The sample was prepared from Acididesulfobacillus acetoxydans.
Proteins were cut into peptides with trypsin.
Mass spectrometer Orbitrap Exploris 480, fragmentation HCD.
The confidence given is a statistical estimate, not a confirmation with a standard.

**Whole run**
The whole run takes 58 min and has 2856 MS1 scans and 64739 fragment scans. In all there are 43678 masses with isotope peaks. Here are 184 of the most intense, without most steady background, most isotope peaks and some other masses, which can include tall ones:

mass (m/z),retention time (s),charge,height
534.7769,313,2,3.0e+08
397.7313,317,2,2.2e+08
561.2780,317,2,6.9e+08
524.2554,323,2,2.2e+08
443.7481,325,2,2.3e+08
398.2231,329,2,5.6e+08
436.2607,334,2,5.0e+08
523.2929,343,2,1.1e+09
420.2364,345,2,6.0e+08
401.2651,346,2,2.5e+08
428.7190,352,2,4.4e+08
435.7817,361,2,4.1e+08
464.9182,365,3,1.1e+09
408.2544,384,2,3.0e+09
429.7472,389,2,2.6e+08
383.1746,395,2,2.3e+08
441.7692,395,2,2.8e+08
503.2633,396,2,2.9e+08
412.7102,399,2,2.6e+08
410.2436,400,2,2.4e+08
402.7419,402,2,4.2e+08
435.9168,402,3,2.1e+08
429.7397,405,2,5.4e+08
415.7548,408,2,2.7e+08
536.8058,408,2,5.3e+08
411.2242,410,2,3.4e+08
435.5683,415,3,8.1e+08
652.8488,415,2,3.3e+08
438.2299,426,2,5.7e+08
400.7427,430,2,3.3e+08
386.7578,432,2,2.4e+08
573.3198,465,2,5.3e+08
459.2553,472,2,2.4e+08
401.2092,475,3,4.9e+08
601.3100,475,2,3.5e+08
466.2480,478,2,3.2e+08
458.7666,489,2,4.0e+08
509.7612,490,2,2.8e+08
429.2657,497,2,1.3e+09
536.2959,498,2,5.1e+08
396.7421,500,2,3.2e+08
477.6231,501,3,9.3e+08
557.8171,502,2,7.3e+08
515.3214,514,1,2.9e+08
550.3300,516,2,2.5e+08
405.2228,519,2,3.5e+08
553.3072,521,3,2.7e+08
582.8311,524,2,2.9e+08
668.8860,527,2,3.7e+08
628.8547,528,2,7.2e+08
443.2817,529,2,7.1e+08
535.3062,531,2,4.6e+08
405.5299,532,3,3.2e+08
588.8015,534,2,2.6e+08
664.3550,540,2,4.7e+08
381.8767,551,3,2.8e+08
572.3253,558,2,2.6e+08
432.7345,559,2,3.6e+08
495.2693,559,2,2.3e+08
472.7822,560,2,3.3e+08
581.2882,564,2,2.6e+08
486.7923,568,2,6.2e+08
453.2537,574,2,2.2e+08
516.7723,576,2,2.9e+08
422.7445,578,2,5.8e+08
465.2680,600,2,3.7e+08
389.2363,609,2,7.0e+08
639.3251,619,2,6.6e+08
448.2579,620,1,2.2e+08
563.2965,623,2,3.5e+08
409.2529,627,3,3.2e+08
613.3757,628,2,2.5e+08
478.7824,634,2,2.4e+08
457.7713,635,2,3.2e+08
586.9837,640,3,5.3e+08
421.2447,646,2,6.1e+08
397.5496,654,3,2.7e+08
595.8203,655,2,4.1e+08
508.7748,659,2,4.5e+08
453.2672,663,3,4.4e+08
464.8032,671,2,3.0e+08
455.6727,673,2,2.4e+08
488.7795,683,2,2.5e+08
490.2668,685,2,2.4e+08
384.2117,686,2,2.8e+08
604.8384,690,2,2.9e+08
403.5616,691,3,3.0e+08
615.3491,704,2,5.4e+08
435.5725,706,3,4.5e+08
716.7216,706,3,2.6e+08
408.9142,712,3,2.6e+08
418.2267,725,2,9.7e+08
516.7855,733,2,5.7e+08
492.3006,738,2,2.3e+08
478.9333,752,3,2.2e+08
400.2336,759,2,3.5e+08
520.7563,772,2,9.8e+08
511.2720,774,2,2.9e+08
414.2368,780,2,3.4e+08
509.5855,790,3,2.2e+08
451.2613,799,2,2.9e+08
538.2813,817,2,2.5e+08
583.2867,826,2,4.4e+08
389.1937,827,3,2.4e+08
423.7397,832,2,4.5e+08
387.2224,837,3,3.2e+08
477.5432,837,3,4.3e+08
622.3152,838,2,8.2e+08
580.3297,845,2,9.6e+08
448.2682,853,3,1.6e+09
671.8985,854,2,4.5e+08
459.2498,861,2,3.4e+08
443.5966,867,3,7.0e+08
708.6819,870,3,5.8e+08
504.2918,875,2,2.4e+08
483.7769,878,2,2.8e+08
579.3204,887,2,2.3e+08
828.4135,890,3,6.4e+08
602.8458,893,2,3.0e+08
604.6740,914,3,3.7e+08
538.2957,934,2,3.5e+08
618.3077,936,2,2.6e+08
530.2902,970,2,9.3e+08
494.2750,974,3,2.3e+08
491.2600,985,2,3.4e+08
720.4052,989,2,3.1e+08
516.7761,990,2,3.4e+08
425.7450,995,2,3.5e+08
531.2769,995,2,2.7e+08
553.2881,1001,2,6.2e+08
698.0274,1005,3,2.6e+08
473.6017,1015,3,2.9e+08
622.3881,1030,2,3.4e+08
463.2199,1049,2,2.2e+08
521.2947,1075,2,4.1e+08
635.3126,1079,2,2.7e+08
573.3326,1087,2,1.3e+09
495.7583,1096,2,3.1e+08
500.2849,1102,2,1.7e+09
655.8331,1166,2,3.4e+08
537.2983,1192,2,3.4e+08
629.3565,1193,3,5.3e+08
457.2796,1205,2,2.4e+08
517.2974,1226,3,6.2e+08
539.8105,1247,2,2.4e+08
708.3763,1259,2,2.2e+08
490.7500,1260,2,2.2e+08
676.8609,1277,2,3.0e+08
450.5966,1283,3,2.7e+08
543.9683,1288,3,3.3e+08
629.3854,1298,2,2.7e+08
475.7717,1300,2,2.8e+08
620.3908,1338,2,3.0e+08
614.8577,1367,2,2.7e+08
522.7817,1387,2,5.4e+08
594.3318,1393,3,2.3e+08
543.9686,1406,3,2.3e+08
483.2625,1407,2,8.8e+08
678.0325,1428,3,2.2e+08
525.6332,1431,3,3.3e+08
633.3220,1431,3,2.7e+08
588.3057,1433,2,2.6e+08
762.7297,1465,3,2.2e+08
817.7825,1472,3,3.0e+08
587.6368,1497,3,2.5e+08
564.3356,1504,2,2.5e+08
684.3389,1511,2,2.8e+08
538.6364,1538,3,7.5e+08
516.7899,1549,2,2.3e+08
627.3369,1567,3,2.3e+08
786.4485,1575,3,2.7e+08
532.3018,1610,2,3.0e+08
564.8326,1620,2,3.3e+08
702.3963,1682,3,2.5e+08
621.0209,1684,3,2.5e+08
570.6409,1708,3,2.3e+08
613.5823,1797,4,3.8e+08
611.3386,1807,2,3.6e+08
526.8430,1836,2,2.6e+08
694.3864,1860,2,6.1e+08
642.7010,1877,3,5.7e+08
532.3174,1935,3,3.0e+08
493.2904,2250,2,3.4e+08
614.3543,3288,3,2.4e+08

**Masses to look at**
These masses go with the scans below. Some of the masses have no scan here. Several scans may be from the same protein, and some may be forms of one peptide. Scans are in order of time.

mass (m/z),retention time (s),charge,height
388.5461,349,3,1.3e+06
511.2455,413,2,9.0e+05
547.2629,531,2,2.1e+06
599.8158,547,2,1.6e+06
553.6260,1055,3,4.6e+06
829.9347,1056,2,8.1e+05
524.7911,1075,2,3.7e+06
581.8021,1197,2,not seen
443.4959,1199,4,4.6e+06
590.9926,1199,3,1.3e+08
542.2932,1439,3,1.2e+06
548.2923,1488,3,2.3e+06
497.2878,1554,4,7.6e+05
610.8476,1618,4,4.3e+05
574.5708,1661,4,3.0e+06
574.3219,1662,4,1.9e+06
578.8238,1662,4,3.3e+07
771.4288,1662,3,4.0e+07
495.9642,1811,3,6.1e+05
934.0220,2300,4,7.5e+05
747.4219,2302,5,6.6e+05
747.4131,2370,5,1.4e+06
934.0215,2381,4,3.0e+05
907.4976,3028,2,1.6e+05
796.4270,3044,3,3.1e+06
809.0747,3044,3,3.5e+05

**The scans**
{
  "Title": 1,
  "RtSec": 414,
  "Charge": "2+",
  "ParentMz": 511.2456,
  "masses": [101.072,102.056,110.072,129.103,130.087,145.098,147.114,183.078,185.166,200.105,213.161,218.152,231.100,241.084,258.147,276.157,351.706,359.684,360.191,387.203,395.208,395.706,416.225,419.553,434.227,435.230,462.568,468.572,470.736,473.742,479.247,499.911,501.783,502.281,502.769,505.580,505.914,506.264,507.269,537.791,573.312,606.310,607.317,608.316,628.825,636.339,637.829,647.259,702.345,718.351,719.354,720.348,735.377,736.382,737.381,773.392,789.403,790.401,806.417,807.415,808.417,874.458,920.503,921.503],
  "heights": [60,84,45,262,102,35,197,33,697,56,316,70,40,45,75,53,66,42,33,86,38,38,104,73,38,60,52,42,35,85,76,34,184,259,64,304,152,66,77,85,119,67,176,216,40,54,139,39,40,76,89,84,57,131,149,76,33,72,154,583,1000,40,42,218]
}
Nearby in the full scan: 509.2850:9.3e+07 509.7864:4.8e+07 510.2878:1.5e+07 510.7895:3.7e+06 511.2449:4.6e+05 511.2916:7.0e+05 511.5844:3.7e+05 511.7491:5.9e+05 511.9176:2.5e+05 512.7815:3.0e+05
Peptide matches: {"M[Oxidation]THNFVEK": "high"}
Protein: Acyl-CoA dehydrogenase member 9, mitochondrial (DEACI_1578, A0A8S0VX65)
Matched peaks:
* 147.114 = y1
* 276.157 = y2
* 636.339 = y5
* 773.392 = y6
* 387.203 = y6++
* 647.259 = b5
* 129.103 = y1-H2O
* 130.087 = y1-NH3
* 258.147 = y2-H2O
* 479.247 = p-CH4SO++
* 102.056 = imm(E)
* 110.072 = imm(H)

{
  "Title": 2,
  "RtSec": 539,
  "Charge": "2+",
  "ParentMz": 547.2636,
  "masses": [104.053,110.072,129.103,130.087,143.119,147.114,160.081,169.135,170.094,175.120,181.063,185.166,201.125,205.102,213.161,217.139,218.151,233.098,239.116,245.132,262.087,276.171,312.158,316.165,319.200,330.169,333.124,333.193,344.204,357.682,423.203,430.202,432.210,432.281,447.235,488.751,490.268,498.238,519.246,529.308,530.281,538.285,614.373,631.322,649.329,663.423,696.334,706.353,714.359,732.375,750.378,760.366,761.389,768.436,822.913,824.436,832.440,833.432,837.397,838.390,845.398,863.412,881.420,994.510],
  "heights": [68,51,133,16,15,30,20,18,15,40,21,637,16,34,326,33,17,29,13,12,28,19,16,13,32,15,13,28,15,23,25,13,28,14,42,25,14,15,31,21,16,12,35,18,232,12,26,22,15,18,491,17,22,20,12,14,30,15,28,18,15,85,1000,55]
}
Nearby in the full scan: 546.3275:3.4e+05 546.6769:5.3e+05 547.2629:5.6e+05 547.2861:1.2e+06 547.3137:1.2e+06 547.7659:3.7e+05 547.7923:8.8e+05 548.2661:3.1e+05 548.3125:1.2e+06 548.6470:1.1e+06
Peptide matches: {"NM[Oxidation]AM[Oxidation]GPALTR": "high"}
Protein: Nicotinate-nucleotide--dimethylbenzimidazole phosphoribosyltransferase (cobT, A0A8S0XBY8)
Matched peaks:
* 175.120 = y1
* 276.171 = y2
* 614.373 = y6
* 761.389 = y7
* 832.440 = y8
* 262.087 = b2
* 333.124 = b3
* 768.436 = y8-CH4SO
* 104.053 = imm(M)
Looks chimeric with: VIMTTTNGTR (2+), giving b2 213.161, y3 333.193, b3 344.204, y4 447.235, y6 649.329, y7 750.378, y8 881.420, y9 994.510

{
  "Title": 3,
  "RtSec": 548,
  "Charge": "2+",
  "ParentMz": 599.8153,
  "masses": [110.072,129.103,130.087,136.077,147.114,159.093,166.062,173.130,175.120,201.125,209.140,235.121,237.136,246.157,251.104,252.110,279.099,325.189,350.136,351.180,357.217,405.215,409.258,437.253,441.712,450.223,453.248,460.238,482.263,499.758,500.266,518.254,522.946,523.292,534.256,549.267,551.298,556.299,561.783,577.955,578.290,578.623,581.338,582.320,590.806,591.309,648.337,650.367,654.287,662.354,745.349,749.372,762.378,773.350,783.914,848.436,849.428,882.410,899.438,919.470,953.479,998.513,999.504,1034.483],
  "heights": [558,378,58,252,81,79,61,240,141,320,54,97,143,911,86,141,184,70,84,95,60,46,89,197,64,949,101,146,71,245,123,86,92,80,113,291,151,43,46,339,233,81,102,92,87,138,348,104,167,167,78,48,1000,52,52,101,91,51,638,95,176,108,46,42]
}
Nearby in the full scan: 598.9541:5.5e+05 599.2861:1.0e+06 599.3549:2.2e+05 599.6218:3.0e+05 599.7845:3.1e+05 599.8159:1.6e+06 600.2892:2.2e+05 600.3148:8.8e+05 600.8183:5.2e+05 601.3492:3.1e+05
Peptide matches: {"SLVHNVSTDAR": "very high"}
Protein: Respiratory-chain NADH dehydrogenase 51 Kd subunit (DEACI_1970, A0A8S0WNF8)
Matched peaks:
* 175.120 = y1
* 246.157 = y2
* 549.267 = y5
* 648.337 = y6
* 762.378 = y7
* 899.438 = y8
* 450.223 = y8++
* 998.513 = y9
* 499.758 = y9++
* 556.299 = y10++
* 201.125 = b2
* 437.253 = b4
* 551.298 = b5
* 650.367 = b6
* 953.479 = b9
* 745.349 = y7-NH3
* 882.410 = y8-NH3
* 441.712 = y8-NH3++
* 173.130 = a2
* 409.258 = a4
* 590.806 = p-H2O++
* 591.309 = p-NH3++
* 209.140 = int VH-CO
* 237.136 = int VH
* 252.110 = int HN
* 351.180 = int VHN
* 110.072 = imm(H)
Looks chimeric with: YDAWKENGSK (2+), giving y1 147.114, b2 279.099, b3 350.136, y4 405.215, y5 534.256, y6 662.354, y7 848.436, y8 919.470

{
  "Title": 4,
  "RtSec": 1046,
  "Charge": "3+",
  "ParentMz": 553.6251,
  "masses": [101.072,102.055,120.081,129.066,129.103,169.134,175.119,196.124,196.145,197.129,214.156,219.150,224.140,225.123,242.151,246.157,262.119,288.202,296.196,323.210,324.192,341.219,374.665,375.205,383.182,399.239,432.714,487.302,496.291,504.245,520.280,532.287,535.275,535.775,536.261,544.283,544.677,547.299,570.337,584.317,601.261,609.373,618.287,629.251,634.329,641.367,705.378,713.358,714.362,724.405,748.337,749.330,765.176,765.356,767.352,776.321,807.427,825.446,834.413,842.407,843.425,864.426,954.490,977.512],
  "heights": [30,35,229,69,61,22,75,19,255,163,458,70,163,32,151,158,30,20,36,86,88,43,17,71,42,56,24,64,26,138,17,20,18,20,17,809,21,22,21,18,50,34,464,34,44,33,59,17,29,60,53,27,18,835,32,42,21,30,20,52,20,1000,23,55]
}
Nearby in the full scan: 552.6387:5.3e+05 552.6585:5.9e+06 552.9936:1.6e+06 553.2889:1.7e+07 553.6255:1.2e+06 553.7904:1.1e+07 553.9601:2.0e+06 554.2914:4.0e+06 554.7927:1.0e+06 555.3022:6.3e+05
Peptide matches: {"RIEPLDTEAM[Oxidation]AQIR": "high"}
Protein: Nicotinate-nucleotide--dimethylbenzimidazole phosphoribosyltransferase (cobT, A0A8S0XBY8)
Matched peaks:
* 175.119 = y1
* 288.202 = y2
* 487.302 = y4
* 634.329 = y5
* 705.378 = y6
* 834.413 = y7
* 399.239 = b3
* 496.291 = b4
* 609.373 = b5
* 724.405 = b6
* 825.446 = b7
* 954.490 = b8
* 570.337 = y5-CH4SO
* 807.427 = b7-H2O
* 532.287 = p-CH4SO+++
* 101.072 = imm(Q)
* 102.055 = imm(E)
Looks chimeric with: QIVFNEEAR (2+), giving b2 242.151, y2 246.157, b3 341.219, y4 504.245, y5 618.287, y6 765.356, y7 864.426, y8 977.512

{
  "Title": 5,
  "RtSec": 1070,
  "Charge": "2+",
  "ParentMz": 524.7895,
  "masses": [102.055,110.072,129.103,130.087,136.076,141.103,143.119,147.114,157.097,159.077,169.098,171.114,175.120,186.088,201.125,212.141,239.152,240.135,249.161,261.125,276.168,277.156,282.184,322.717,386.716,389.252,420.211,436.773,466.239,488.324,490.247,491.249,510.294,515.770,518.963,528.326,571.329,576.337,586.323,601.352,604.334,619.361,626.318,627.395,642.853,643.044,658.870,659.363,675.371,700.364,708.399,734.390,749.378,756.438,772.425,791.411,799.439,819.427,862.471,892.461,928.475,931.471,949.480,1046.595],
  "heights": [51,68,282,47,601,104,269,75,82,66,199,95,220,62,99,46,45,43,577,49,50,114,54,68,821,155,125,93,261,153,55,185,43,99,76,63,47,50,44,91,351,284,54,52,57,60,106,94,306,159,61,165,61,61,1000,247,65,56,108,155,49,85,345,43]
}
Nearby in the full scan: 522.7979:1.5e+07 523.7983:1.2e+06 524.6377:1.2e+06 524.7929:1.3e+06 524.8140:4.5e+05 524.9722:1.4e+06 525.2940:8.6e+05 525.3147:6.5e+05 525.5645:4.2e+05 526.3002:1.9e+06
Peptide matches: {"YLPALASGEK": "very high"}
Protein: Acyl-CoA dehydrogenase member 9, mitochondrial (DEACI_1578, A0A8S0VX65)
Matched peaks:
* 147.114 = y1
* 420.211 = y4
* 491.249 = y5
* 604.334 = y6
* 675.371 = y7
* 772.425 = y8
* 386.716 = y8++
* 277.156 = b2
* 129.103 = y1-H2O
* 130.087 = y1-NH3
* 586.323 = y6-H2O
* 249.161 = a2
* 141.103 = int PA-CO
* 159.077 = int AS
* 169.098 = int PA
* 282.184 = int LPA
* 102.055 = imm(E)
* 136.076 = imm(Y)

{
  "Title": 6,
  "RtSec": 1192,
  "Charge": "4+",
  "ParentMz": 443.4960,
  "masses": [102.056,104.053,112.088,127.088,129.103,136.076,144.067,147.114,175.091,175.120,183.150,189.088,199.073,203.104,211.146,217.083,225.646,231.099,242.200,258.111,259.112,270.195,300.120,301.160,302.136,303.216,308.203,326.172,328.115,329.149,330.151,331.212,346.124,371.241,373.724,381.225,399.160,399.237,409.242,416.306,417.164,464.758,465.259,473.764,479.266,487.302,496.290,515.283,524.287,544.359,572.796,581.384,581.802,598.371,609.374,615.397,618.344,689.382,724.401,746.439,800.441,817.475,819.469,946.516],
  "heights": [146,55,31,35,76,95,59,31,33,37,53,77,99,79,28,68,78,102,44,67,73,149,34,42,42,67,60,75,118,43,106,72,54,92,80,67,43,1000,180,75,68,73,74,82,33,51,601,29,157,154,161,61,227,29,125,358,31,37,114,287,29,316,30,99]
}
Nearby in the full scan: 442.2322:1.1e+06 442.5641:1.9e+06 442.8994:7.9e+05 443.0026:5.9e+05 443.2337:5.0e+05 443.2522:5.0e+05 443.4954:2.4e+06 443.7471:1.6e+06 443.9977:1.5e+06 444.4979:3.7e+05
Compared with scan 4, the neutral mass is about 112.10 Da heavier. The peaks in common include that scan's b3, b4, b5 and b6. Shifted by that mass: scan 4's y5 to 746.439 (y6 here), y6 to 817.475 (y7 here), y7 to 946.516 (y8 here).
Peptide matches: {"RIEPLDTEAMAQIRK": "very high"}
Protein: Nicotinate-nucleotide--dimethylbenzimidazole phosphoribosyltransferase (cobT, A0A8S0XBY8)
Matched peaks:
* 147.114 = y1
* 303.216 = y2
* 544.359 = y4
* 615.397 = y5
* 308.203 = y5++
* 746.439 = y6
* 373.724 = y6++
* 817.475 = y7
* 409.242 = y7++
* 946.516 = y8
* 473.764 = y8++
* 524.287 = y9++
* 581.802 = y10++
* 270.195 = b2
* 399.237 = b3
* 496.290 = b4
* 609.374 = b5
* 724.401 = b6
* 129.103 = y1-H2O
* 598.371 = y5-NH3
* 464.758 = y8-H2O++
* 515.283 = y9-H2O++
* 572.796 = y10-H2O++
* 127.088 = b2-NH3++
* 381.225 = b3-H2O
* 479.266 = b4-NH3
* 242.200 = a2
* 371.241 = a3
* 581.384 = a5
* 183.150 = int PL-CO
* 189.088 = int DT-CO
* 199.073 = int DT-H2O
* 203.104 = int TE-CO
* 211.146 = int PL
* 217.083 = int DT
* 231.099 = int TE
* 302.136 = int TEA
* 326.172 = int PLD
* 328.115 = int DTE-H2O
* 346.124 = int DTE
* 417.164 = int DTEA
* 102.056 = imm(E)
* 104.053 = imm(M)
* 112.088 = imm(R-NH3)
* 465.259 = y8-H2O++ iso1

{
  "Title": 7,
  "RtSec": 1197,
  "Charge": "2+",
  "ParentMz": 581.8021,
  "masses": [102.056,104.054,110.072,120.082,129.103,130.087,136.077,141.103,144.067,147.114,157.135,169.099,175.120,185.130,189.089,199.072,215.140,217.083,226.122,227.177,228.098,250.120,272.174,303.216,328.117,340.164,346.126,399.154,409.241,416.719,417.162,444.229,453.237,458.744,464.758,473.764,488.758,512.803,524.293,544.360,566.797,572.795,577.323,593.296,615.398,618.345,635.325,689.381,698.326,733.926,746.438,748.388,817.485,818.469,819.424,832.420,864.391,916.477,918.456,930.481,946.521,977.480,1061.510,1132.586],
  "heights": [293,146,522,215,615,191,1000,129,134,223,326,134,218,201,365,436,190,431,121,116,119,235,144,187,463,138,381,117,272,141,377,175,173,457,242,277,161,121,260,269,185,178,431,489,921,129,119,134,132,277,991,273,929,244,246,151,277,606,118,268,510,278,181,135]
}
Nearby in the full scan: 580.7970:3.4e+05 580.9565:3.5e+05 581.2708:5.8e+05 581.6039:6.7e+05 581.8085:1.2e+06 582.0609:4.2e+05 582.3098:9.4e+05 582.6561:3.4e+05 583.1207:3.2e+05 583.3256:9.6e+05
Relative to scan 6, the neutral mass is about 608.37 Da lighter. The peaks in common include that scan's y4, y5, y6, y7, y7++, y8, y8++ and y9++.
Peptide matches: {"DTEAMAQIRK": "very high"}
Protein: Nicotinate-nucleotide--dimethylbenzimidazole phosphoribosyltransferase (cobT, A0A8S0XBY8)
Matched peaks:
* 147.114 = y1
* 303.216 = y2
* 544.360 = y4
* 615.398 = y5
* 746.438 = y6
* 817.485 = y7
* 409.241 = y7++
* 946.521 = y8
* 473.764 = y8++
* 524.293 = y9++
* 217.083 = b2
* 346.126 = b3
* 417.162 = b4
* 129.103 = y1-H2O
* 130.087 = y1-NH3
* 464.758 = y8-H2O++
* 199.072 = b2-H2O
* 328.117 = b3-H2O
* 399.154 = b4-H2O
* 189.089 = a2
* 572.795 = p-H2O++
* 444.229 = int MAQI
* 102.056 = imm(E)
* 104.054 = imm(M)

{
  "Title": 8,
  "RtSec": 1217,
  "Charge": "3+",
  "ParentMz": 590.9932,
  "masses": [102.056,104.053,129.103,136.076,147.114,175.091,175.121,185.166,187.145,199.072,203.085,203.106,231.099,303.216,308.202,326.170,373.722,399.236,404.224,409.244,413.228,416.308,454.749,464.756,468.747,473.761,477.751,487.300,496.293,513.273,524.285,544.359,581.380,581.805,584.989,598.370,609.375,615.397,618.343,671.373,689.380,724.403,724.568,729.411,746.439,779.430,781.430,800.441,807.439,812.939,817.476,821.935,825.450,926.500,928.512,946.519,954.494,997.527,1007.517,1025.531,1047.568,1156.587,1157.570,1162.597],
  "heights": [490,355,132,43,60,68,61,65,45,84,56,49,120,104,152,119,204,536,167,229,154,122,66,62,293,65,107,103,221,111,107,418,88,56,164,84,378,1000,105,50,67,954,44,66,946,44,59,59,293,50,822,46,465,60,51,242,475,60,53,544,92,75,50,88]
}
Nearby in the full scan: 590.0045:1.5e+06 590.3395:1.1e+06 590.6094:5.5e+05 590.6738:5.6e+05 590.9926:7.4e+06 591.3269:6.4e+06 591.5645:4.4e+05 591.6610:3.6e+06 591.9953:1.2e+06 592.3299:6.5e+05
The same neutral mass as scan 6, in a different charge state and at about the same time. Shared peaks include that scan's y6, y6++, y7, y7++, y8, y8++, y9++ and y10++.
Peptide matches: {"RIEPLDTEAMAQIRK": "very high"}
Protein: Nicotinate-nucleotide--dimethylbenzimidazole phosphoribosyltransferase (cobT, A0A8S0XBY8)
Matched peaks:
* 147.114 = y1
* 303.216 = y2
* 544.359 = y4
* 615.397 = y5
* 308.202 = y5++
* 746.439 = y6
* 373.722 = y6++
* 817.476 = y7
* 409.244 = y7++
* 946.519 = y8
* 473.761 = y8++
* 1047.568 = y9
* 524.285 = y9++
* 1162.597 = y10
* 581.805 = y10++
* 399.236 = b3
* 496.293 = b4
* 609.375 = b5
* 724.403 = b6
* 825.450 = b7
* 413.228 = b7++
* 954.494 = b8
* 477.751 = b8++
* 1025.531 = b9
* 513.273 = b9++
* 812.939 = b14++
* 129.103 = y1-H2O
* 598.370 = y5-NH3
* 729.411 = y6-NH3
* 928.512 = y8-H2O
* 464.756 = y8-H2O++
* 807.439 = b7-H2O
* 404.224 = b7-H2O++
* 468.747 = b8-H2O++
* 1007.517 = b9-H2O
* 581.380 = a5
* 926.500 = a8
* 584.989 = p-H2O+++
* 175.091 = int AM-CO
* 203.085 = int AM
* 203.106 = int TE-CO
* 231.099 = int TE
* 102.056 = imm(E)
* 104.053 = imm(M)

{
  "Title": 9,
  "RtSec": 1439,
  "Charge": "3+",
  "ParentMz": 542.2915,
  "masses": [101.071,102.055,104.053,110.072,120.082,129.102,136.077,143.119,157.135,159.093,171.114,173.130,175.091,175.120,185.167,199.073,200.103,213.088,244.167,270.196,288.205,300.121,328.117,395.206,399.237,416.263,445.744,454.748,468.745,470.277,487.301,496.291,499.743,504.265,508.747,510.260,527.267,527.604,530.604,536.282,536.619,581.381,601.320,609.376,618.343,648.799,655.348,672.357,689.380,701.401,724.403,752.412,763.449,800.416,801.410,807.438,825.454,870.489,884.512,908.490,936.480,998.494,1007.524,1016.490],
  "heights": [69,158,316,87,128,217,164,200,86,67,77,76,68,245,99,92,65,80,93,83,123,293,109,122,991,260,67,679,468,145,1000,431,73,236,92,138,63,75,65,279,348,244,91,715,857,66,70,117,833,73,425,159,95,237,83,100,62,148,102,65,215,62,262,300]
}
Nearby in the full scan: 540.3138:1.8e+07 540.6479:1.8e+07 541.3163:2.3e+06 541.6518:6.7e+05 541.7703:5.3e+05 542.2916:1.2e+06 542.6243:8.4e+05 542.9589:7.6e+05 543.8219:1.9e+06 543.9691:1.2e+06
Against scan 4, the neutral mass is about 34.00 Da lighter. Recurring here: scan 4's b3, b4, b5, b6, b7, y1, y2 and y4. Moved by the same mass: that scan's y7 to 800.416.
Peptide matches: {"RIEPLDTE[Dehydrated]AMAQIR": "high"}
Protein: Nicotinate-nucleotide--dimethylbenzimidazole phosphoribosyltransferase (cobT, A0A8S0XBY8)
Matched peaks:
* 175.120 = y1
* 288.205 = y2
* 416.263 = y3
* 487.301 = y4
* 618.343 = y5
* 689.380 = y6
* 800.416 = y7
* 1016.490 = y9
* 508.747 = y9++
* 270.196 = b2
* 399.237 = b3
* 496.291 = b4
* 609.376 = b5
* 724.403 = b6
* 825.454 = b7
* 936.480 = b8
* 468.745 = b8++
* 1007.524 = b9
* 504.265 = b9++
* 470.277 = y4-NH3
* 601.320 = y5-NH3
* 672.357 = y6-NH3
* 499.743 = y9-H2O++
* 807.438 = b7-H2O
* 581.381 = a5
* 908.490 = a8
* 536.282 = p-H2O+++
* 536.619 = p-NH3+++
* 200.103 = int AQ
* 213.088 = int TE[Dehydrated]
* 328.117 = int DTE[Dehydrated]
* 101.071 = imm(Q)
* 102.055 = imm(E)
* 104.053 = imm(M)

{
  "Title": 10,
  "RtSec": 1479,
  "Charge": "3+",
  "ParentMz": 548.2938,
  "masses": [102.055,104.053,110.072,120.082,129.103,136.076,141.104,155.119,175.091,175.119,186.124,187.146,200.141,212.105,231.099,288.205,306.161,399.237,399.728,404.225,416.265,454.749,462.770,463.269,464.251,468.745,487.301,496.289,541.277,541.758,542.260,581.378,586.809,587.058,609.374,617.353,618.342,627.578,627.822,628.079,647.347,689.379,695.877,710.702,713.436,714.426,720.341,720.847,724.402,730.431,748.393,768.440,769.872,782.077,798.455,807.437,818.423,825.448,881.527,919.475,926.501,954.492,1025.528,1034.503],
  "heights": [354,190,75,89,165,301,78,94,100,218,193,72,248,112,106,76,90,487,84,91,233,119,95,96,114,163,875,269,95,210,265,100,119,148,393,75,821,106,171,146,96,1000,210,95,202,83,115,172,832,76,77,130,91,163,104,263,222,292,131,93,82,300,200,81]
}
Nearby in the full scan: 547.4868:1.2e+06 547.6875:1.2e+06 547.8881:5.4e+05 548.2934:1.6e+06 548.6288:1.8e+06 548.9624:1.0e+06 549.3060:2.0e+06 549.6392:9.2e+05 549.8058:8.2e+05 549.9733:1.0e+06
Relative to scan 4, this peptide measures about 15.99 Da lighter. The peaks in common include scan 4's b4, b5, b6, b7, b8, y1, y2 and y4. Shifted by that mass: scan 4's y5 to 618.342, y6 to 689.379, y7 to 818.423.
Peptide matches: {"RIEPLDTEAMAQIR": "very high"}
Protein: Nicotinate-nucleotide--dimethylbenzimidazole phosphoribosyltransferase (cobT, A0A8S0XBY8)
Matched peaks:
* 175.119 = y1
* 288.205 = y2
* 416.265 = y3
* 487.301 = y4
* 618.342 = y5
* 689.379 = y6
* 818.423 = y7
* 919.475 = y8
* 1034.503 = y9
* 399.237 = b3
* 496.289 = b4
* 609.374 = b5
* 724.402 = b6
* 825.448 = b7
* 954.492 = b8
* 1025.528 = b9
* 807.437 = b7-H2O
* 404.225 = b7-H2O++
* 468.745 = b8-H2O++
* 581.378 = a5
* 926.501 = a8
* 231.099 = int TE
* 102.055 = imm(E)
* 104.053 = imm(M)

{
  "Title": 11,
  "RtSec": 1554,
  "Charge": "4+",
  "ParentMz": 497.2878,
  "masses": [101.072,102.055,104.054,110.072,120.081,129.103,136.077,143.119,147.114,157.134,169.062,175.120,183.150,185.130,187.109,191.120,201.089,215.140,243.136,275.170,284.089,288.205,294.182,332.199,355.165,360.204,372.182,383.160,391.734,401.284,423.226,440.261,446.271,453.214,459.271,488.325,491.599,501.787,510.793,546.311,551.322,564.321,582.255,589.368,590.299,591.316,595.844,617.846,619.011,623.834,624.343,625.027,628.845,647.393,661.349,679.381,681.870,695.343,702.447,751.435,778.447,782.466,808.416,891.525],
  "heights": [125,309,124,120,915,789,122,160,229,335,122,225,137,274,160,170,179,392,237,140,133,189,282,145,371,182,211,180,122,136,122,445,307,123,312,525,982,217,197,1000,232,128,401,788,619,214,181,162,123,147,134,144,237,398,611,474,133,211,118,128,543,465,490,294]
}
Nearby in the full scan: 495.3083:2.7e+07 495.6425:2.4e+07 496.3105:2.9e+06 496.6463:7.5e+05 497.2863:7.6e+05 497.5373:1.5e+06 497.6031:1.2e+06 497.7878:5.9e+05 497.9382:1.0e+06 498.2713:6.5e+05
Peptide matches: {"IEELEEKKEGVITSLLR": "very high"}
Protein: Acyl-CoA dehydrogenase member 9, mitochondrial (DEACI_1578, A0A8S0VX65)
Matched peaks:
* 175.120 = y1
* 288.205 = y2
* 401.284 = y3
* 488.325 = y4
* 589.368 = y5
* 702.447 = y6
* 751.435 = y13++
* 625.027 = y16+++
* 243.136 = b2
* 372.182 = b3
* 215.140 = a2
* 102.055 = imm(E)
Looks chimeric with: QGDVAEIVQKEFK (3+), giving y1 147.114, y2 294.182, y3 423.226, y4 551.322, y5 679.381, y6 778.447

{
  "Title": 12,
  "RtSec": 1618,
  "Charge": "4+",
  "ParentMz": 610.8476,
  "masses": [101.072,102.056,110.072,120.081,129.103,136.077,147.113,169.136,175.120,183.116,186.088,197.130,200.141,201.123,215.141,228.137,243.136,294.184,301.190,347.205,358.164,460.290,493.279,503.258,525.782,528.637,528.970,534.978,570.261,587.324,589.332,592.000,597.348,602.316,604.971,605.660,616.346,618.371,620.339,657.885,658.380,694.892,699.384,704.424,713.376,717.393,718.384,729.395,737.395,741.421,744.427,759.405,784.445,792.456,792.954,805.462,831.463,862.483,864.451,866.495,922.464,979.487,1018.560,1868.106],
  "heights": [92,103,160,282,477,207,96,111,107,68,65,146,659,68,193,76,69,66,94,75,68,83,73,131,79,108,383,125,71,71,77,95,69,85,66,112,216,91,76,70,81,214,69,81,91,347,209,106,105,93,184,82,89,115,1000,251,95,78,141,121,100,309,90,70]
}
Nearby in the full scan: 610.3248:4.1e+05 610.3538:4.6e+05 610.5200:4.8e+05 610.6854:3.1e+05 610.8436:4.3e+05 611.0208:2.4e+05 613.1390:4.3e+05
Peptide matches: {"KRLDSLTKPQGSLGQLEEIATR": "high"}
Protein: Nicotinate-nucleotide--dimethylbenzimidazole phosphoribosyltransferase (cobT, A0A8S0XBY8)
Matched peaks:
* 175.120 = y1
* 347.205 = y3
* 460.290 = y4
* 589.332 = y5
* 718.384 = y6
* 831.463 = y7
* 741.421 = b14++
* 805.462 = b15++
* 101.072 = imm(Q)
* 102.056 = imm(E)

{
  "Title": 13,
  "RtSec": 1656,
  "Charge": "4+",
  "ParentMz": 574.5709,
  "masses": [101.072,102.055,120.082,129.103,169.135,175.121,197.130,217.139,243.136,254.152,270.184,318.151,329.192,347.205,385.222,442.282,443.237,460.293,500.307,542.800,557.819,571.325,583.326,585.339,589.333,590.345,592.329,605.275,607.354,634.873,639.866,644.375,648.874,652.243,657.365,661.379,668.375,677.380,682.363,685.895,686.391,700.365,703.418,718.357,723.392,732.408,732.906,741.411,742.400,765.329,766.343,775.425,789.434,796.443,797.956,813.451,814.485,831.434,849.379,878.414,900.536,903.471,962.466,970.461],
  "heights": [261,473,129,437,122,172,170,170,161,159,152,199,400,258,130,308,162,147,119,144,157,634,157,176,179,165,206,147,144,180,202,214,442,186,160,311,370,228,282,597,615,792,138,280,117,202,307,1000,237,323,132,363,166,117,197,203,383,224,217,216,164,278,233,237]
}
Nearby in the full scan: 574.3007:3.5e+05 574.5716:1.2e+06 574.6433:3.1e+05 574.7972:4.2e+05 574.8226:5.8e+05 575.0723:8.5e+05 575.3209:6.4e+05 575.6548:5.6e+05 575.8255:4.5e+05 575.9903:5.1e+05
Peptide matches: no reliable match

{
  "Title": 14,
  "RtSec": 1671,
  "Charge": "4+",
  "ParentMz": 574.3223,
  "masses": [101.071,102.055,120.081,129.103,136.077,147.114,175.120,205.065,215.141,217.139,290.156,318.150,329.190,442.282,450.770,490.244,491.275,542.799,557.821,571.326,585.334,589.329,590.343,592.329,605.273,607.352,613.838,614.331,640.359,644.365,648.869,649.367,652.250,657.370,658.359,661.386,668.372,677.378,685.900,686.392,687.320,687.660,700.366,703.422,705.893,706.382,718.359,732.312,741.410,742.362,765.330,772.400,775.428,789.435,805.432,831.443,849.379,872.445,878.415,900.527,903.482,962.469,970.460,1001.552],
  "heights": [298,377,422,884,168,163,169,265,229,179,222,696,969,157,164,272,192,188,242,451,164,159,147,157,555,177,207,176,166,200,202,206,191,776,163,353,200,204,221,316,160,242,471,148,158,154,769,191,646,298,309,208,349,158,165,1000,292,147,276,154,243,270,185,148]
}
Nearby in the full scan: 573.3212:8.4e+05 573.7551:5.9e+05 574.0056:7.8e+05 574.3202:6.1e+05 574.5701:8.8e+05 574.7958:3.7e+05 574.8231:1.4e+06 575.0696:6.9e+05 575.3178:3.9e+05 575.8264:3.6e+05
Peptide matches: no confident match

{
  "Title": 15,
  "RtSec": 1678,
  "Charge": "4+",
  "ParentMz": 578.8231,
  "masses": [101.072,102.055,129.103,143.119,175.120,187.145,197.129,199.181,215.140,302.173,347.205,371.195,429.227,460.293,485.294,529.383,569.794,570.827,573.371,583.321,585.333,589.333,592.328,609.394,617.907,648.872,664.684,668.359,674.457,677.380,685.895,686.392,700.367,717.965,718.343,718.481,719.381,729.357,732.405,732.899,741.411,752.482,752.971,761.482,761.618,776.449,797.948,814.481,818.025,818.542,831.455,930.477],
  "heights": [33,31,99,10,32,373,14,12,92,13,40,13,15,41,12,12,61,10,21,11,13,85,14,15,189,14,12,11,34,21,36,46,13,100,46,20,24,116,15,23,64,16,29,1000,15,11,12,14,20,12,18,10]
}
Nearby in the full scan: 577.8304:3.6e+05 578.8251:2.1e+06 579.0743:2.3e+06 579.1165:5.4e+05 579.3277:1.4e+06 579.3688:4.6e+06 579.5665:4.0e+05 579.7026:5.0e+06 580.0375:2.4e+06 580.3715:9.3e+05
Against scan 12, the neutral mass is about 128.10 Da lighter. Shared peaks include that scan's y1, y3, y4, y5 and y7. Shifted by that mass, divided by the ion's charge: scan 12's b14++ to 677.380 (b13++ here), b15++ to 741.411 (b14++ here).
Peptide matches: {"RLDSLTKPQGSLGQLEEIATR": "very high"}
Protein: Nicotinate-nucleotide--dimethylbenzimidazole phosphoribosyltransferase (cobT, A0A8S0XBY8)
Matched peaks:
* 175.120 = y1
* 347.205 = y3
* 460.293 = y4
* 589.333 = y5
* 831.455 = y7
* 585.333 = b5
* 686.392 = b6
* 814.481 = b7
* 592.328 = b11++
* 648.872 = b12++
* 677.380 = b13++
* 741.411 = b14++
* 797.948 = b15++
* 700.367 = y6-H2O
* 583.321 = b11-H2O++
* 732.405 = b14-H2O++
* 732.899 = b14-NH3++
* 101.072 = imm(Q)
* 102.055 = imm(E)

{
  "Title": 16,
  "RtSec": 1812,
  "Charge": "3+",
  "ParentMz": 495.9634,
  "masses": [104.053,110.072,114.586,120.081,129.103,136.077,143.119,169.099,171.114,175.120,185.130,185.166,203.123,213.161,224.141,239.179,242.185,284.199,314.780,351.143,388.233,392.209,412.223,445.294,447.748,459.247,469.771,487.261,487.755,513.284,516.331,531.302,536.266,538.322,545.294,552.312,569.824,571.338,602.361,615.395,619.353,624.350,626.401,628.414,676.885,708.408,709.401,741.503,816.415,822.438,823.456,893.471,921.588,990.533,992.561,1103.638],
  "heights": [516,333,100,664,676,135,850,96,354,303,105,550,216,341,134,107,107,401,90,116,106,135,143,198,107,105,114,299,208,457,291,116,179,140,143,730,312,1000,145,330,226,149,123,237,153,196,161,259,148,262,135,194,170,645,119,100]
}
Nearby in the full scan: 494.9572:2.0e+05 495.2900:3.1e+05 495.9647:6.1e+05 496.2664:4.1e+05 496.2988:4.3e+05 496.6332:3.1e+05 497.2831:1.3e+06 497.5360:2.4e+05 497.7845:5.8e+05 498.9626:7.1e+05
Peptide matches: {"GLLVLPANHPLWR": "very high"}
Protein: Respiratory-chain NADH dehydrogenase 51 Kd subunit (DEACI_1970, A0A8S0WNF8)
Matched peaks:
* 175.120 = y1
* 571.338 = y4
* 822.438 = y6
* 893.471 = y7
* 990.533 = y8
* 552.312 = y9++
* 171.114 = b2
* 284.199 = b3
* 487.261 = y8-NH3++
* 143.119 = a2
* 110.072 = imm(H)

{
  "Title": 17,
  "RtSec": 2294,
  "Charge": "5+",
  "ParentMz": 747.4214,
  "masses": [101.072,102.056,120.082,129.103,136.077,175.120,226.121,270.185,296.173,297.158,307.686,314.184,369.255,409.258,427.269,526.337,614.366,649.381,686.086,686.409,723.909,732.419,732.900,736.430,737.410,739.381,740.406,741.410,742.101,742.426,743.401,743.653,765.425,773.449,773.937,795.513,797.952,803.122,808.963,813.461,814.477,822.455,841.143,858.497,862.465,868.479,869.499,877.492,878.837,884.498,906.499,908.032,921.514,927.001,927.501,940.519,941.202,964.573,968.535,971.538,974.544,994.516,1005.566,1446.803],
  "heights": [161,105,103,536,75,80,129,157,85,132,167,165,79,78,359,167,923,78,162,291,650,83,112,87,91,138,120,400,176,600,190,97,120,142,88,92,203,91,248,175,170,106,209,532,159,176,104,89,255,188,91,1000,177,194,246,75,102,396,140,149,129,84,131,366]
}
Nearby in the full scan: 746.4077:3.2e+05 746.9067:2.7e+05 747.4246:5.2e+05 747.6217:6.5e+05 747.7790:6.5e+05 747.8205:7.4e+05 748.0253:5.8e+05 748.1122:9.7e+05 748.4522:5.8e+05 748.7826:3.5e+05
Relative to scan 15, this peptide measures about 1420.81 Da heavier. Recurring here: scan 15's b7, b14++, b15++ and y1.
Peptide matches: {"RLDSLTKPQGSLGQLEEIATRLGGIQGTAQPQITR": "high"}
Protein: Nicotinate-nucleotide--dimethylbenzimidazole phosphoribosyltransferase (cobT, A0A8S0XBY8)
Matched peaks:
* 175.120 = y1
* 614.366 = y5
* 307.686 = y5++
* 742.426 = y6
* 813.461 = y7
* 971.538 = y9
* 884.498 = y17++
* 1005.566 = y19++
* 814.477 = b7
* 741.410 = b14++
* 797.952 = b15++
* 862.465 = b16++
* 927.001 = b17++
* 765.425 = b21+++
* 803.122 = b22+++
* 841.143 = b24+++
* 878.837 = b25+++
* 921.514 = b26+++
* 940.519 = b27+++
* 732.900 = b14-NH3++
* 974.544 = b18-H2O++
* 297.158 = int AQP
* 101.072 = imm(Q)
* 102.056 = imm(E)
* 927.501 = b17++ iso1
Looks chimeric with: ANKIVVAVPGGLKDFFPEIVK (3+), giving b3 314.184, b4 427.269, b5 526.337, b8 795.513, y13 1446.803

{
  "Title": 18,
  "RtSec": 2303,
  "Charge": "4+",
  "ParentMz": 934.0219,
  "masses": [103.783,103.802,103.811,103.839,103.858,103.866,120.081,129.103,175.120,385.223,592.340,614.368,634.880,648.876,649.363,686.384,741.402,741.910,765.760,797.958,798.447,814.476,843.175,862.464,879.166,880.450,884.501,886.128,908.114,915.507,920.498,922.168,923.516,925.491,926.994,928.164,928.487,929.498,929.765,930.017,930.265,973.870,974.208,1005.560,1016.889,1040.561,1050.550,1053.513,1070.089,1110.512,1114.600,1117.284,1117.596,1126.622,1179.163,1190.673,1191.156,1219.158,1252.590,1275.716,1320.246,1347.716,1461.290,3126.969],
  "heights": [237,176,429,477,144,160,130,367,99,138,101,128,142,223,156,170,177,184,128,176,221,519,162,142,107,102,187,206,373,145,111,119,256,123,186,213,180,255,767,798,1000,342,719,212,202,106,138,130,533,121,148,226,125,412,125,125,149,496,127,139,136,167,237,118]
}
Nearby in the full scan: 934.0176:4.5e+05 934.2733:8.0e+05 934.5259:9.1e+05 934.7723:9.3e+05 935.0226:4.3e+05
Same neutral mass as scan 17, at another charge and at about the same time. Recurring here: that scan's b14++, b15++, b16++, b17++, y1, y5, y17++ and y19++.
Peptide matches: {"RLDSLTKPQGSLGQLEEIATRLGGIQGTAQPQITR": "high"}
Protein: Nicotinate-nucleotide--dimethylbenzimidazole phosphoribosyltransferase (cobT, A0A8S0XBY8)
Matched peaks:
* 175.120 = y1
* 614.368 = y5
* 798.447 = y15++
* 884.501 = y17++
* 1005.560 = y19++
* 1070.089 = y20++
* 1126.622 = y21++
* 1190.673 = y22++
* 1219.158 = y23++
* 1275.716 = y24++
* 1347.716 = y26++
* 973.870 = y28+++
* 385.223 = b3
* 686.384 = b6
* 814.476 = b7
* 648.876 = b12++
* 741.402 = b14++
* 797.958 = b15++
* 862.464 = b16++
* 926.994 = b17++
* 974.208 = b28+++
* 1040.561 = b30+++
* 1117.596 = y21-H2O++
* 929.498 = p-H2O++++
* 929.765 = p-NH3++++
* 741.910 = b14++ iso1
* 930.017 = p-NH3++++ iso1
* 930.265 = p-NH3++++ iso2

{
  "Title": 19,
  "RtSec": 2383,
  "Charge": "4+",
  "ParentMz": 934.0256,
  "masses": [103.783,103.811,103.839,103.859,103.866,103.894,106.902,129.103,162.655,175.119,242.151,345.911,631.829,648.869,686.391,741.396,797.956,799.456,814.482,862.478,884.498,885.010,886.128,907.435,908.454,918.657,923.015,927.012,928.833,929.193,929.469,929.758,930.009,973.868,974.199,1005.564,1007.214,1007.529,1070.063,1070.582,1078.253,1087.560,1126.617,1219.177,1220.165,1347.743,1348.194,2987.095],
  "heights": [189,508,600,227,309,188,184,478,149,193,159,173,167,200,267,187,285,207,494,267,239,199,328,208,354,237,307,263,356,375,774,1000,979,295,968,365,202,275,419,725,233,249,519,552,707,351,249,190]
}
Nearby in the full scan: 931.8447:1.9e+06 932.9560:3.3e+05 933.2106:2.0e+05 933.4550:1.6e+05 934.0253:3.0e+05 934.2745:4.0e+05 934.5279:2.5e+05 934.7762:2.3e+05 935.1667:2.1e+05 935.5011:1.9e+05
Same neutral mass as scan 17, at another charge. The peaks in common include scan 17's b7, b14++, b15++, b16++, y1, y17++ and y19++.
Peptide matches: {"RLDSLTKPQGSLGQLEEIATRLGGIQGTAQPQITR": "high"}
Protein: Nicotinate-nucleotide--dimethylbenzimidazole phosphoribosyltransferase (cobT, A0A8S0XBY8)
Matched peaks:
* 175.119 = y1
* 884.498 = y17++
* 1005.564 = y19++
* 1070.063 = y20++
* 1126.617 = y21++
* 1219.177 = y23++
* 1347.743 = y26++
* 973.868 = y28+++
* 686.391 = b6
* 814.482 = b7
* 648.869 = b12++
* 741.396 = b14++
* 797.956 = b15++
* 862.478 = b16++
* 974.199 = b28+++
* 929.758 = p-NH3++++
* 930.009 = p-NH3++++ iso1

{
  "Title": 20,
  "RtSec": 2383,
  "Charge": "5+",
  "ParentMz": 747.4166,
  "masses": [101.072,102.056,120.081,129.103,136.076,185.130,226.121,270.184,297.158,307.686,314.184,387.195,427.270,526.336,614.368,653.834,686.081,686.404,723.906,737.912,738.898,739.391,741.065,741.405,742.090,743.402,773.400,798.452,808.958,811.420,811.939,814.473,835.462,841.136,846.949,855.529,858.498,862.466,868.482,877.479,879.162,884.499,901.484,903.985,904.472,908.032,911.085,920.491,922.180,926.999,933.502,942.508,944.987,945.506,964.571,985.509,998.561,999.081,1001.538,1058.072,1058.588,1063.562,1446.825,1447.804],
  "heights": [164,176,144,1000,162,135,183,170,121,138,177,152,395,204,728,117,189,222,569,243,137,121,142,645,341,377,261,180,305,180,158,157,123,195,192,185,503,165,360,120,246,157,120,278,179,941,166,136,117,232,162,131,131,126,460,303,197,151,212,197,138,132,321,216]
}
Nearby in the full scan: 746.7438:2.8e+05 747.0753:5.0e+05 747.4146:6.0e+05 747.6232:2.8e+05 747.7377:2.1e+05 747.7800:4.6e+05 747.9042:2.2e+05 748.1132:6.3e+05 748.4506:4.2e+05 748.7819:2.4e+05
Same neutral mass as scan 18, in a different charge state. Shared peaks include that scan's b7, b14++, b16++, b17++, y5, y15++ and y17++.
Peptide matches: {"RLDSLTKPQGSLGQLEEIATRLGGIQGTAQPQITR": "low"}
Protein: Nicotinate-nucleotide--dimethylbenzimidazole phosphoribosyltransferase (cobT, A0A8S0XBY8), if the peptide is right
Matched peaks:
* 614.368 = y5
* 307.686 = y5++
* 798.452 = y15++
* 884.499 = y17++
* 814.473 = b7
* 741.405 = b14++
* 862.466 = b16++
* 926.999 = b17++
* 841.136 = b24+++
* 101.072 = imm(Q)
* 102.056 = imm(E)

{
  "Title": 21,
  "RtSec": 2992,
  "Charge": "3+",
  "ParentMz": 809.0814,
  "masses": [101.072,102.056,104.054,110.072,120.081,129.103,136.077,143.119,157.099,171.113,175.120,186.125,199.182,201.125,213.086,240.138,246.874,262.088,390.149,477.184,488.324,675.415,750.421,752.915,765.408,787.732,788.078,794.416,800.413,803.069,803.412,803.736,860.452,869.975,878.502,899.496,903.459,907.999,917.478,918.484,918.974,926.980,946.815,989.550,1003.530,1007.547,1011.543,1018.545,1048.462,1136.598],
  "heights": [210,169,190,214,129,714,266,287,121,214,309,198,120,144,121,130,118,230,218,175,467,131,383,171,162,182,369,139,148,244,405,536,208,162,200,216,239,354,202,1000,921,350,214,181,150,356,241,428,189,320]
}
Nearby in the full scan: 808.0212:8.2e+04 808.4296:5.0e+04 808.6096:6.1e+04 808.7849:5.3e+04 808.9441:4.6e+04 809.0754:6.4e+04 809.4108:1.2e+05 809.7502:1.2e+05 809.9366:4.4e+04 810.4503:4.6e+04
Peptide matches: {"M[Oxidation]NQSLPPLEQLEEKFDSLLR + a sodium ion in place of a proton (+21.982 Da) (site open)": "high"}
Protein: Nicotinate-nucleotide--dimethylbenzimidazole phosphoribosyltransferase (cobT, A0A8S0XBY8)
Matched peaks:
* 175.120 = y1
* 488.324 = y4
* 750.421 = y6
* 878.502 = y7
* 1007.547 = y8
* 1136.598 = y9
* 869.975 = y14++
* 918.484 = y15++
* 1018.545 = y17++
* 262.088 = b2
* 390.149 = b3
* 477.184 = b4
* 1048.462 = b9
* 989.550 = y8-H2O
* 803.069 = p-H2O+++
* 803.412 = p-NH3+++
* 201.125 = int SL
* 101.072 = imm(Q)
* 102.056 = imm(E)
* 104.054 = imm(M)
* 120.081 = imm(F)

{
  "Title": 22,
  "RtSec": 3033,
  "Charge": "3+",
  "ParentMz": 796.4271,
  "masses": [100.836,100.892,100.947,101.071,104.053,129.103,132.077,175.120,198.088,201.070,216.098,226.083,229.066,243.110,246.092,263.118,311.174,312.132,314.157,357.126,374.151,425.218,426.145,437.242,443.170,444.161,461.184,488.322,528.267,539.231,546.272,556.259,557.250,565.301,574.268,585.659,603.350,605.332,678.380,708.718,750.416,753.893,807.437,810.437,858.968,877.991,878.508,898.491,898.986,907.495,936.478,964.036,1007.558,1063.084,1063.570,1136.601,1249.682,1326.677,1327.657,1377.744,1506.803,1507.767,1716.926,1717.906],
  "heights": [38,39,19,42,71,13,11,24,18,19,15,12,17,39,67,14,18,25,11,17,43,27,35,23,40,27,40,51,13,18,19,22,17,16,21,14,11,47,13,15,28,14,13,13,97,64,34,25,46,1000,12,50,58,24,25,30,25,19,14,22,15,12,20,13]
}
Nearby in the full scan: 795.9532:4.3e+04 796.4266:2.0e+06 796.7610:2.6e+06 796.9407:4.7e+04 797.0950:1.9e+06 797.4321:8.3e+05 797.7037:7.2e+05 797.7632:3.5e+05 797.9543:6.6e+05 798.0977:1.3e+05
Relative to scan 21, this peptide measures about 37.96 Da lighter. Recurring here: scan 21's y1, y4, y6, y7, y8 and y9.
Peptide matches: {"MNQSLPPLEQLEEKFDSLLR": "high"}
Protein: Nicotinate-nucleotide--dimethylbenzimidazole phosphoribosyltransferase (cobT, A0A8S0XBY8)
Matched peaks:
* 175.120 = y1
* 488.322 = y4
* 603.350 = y5
* 750.416 = y6
* 878.508 = y7
* 1007.558 = y8
* 1136.601 = y9
* 1249.682 = y10
* 1377.744 = y11
* 1506.803 = y12
* 753.893 = y12++
* 810.437 = y13++
* 1716.926 = y14
* 858.968 = y14++
* 907.495 = y15++
* 964.036 = y16++
* 246.092 = b2
* 374.151 = b3
* 461.184 = b4
* 574.268 = b5
* 898.491 = y15-H2O++
* 898.986 = y15-NH3++
* 229.066 = b2-NH3
* 357.126 = b3-NH3
* 443.170 = b4-H2O
* 444.161 = b4-NH3
* 556.259 = b5-H2O
* 546.272 = a5
* 198.088 = int QS-H2O
* 216.098 = int QS
* 243.110 = int NQ
* 437.242 = int PPLE
* 565.301 = int PPLEQ
* 101.071 = imm(Q)
* 104.053 = imm(M)

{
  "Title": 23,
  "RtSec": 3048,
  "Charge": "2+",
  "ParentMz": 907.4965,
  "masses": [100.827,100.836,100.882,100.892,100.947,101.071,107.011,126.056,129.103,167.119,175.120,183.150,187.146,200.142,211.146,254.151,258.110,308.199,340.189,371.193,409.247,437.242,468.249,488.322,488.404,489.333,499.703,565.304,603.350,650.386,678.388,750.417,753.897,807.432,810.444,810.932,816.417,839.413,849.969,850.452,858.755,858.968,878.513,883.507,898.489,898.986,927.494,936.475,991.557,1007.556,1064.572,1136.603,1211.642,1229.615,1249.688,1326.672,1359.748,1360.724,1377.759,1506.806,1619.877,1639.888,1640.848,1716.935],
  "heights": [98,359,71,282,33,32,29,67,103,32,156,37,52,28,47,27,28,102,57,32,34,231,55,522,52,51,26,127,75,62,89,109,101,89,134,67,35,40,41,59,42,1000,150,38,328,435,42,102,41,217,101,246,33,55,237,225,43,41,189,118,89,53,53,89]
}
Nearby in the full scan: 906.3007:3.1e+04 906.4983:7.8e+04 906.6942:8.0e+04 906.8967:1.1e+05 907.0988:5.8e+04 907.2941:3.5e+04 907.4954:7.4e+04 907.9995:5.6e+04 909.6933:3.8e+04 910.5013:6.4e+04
Against scan 22, this peptide measures about 573.28 Da lighter. Shared peaks include that scan's y9, y10, y11, y12, y12++, y13++, y14 and y14++.
Peptide matches: {"PPLEQLEEKFDSLLR": "very high"}
Protein: Nicotinate-nucleotide--dimethylbenzimidazole phosphoribosyltransferase (cobT, A0A8S0XBY8)
Matched peaks:
* 175.120 = y1
* 488.322 = y4
* 603.350 = y5
* 750.417 = y6
* 878.513 = y7
* 1007.556 = y8
* 1136.603 = y9
* 1249.688 = y10
* 1377.759 = y11
* 1506.806 = y12
* 753.897 = y12++
* 1619.877 = y13
* 810.444 = y13++
* 1716.935 = y14
* 858.968 = y14++
* 308.199 = b3
* 437.242 = b4
* 565.304 = b5
* 678.388 = b6
* 807.432 = b7
* 936.475 = b8
* 1064.572 = b9
* 1211.642 = b10
* 1326.672 = b11
* 1639.888 = b14
* 1359.748 = y11-H2O
* 1360.724 = y11-NH3
* 849.969 = y14-H2O++
* 850.452 = y14-NH3++
* 167.119 = a2
* 409.247 = a4
* 898.489 = p-H2O++
* 898.986 = p-NH3++
* 183.150 = int PL-CO
* 211.146 = int PL
* 258.110 = int EQ
* 340.189 = int PLE
* 371.193 = int LEQ
* 468.249 = int PLEQ
* 101.071 = imm(Q)

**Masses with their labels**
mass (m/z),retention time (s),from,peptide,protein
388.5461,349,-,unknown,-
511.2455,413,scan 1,M[Oxidation]THNFVEK,"Acyl-CoA dehydrogenase member 9, mitochondrial (A0A8S0VX65)"
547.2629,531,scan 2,NM[Oxidation]AM[Oxidation]GPALTR,cobT
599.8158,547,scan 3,SLVHNVSTDAR,Respiratory-chain NADH dehydrogenase 51 Kd subunit (A0A8S0WNF8)
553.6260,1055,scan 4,RIEPLDTEAM[Oxidation]AQIR,cobT
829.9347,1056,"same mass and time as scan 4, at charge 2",RIEPLDTEAM[Oxidation]AQIR,cobT
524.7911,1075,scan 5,YLPALASGEK,"Acyl-CoA dehydrogenase member 9, mitochondrial (A0A8S0VX65)"
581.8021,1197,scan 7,DTEAMAQIRK,cobT
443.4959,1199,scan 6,RIEPLDTEAMAQIRK,cobT
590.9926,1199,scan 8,RIEPLDTEAMAQIRK,cobT
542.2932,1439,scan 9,RIEPLDTE[Dehydrated]AMAQIR,cobT
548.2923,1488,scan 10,RIEPLDTEAMAQIR,cobT
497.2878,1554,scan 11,IEELEEKKEGVITSLLR,"Acyl-CoA dehydrogenase member 9, mitochondrial (A0A8S0VX65)"
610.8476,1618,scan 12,KRLDSLTKPQGSLGQLEEIATR,cobT
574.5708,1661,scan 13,unknown,-
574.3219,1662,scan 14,unknown,-
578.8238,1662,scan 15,RLDSLTKPQGSLGQLEEIATR,cobT
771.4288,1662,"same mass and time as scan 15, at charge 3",RLDSLTKPQGSLGQLEEIATR,cobT
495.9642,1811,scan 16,GLLVLPANHPLWR,Respiratory-chain NADH dehydrogenase 51 Kd subunit (A0A8S0WNF8)
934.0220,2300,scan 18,RLDSLTKPQGSLGQLEEIATRLGGIQGTAQPQITR,cobT
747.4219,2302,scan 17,RLDSLTKPQGSLGQLEEIATRLGGIQGTAQPQITR,cobT
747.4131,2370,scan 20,RLDSLTKPQGSLGQLEEIATRLGGIQGTAQPQITR (uncertain),"cobT, if the peptide is right"
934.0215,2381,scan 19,RLDSLTKPQGSLGQLEEIATRLGGIQGTAQPQITR,cobT
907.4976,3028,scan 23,PPLEQLEEKFDSLLR,cobT
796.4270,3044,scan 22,MNQSLPPLEQLEEKFDSLLR,cobT
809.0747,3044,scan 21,M[Oxidation]NQSLPPLEQLEEKFDSLLR with a sodium ion in place of a proton (+21.982 Da); the site is not settled,cobT

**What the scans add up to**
- Scans 1, 5 and 11: 3 peptides of Acyl-CoA dehydrogenase member 9, mitochondrial (DEACI_1578, A0A8S0VX65). These scans cover residues 40-47, 53-69 and 135-144 of its 593 residues.
- Scans 2, 4, 6, 7, 8, 9, 10, 12, 15, 17, 18, 19, 21, 22 and 23: 9 peptides of Nicotinate-nucleotide--dimethylbenzimidazole phosphoribosyltransferase (cobT, A0A8S0XBY8). These scans cover residues 1-70 and 147-156 of its 362 residues. Scan 20 may belong here too.
- Scans 3 and 16: 2 peptides of Respiratory-chain NADH dehydrogenase 51 Kd subunit (DEACI_1970, A0A8S0WNF8). These scans cover residues 309-321 and 365-375 of its 524 residues.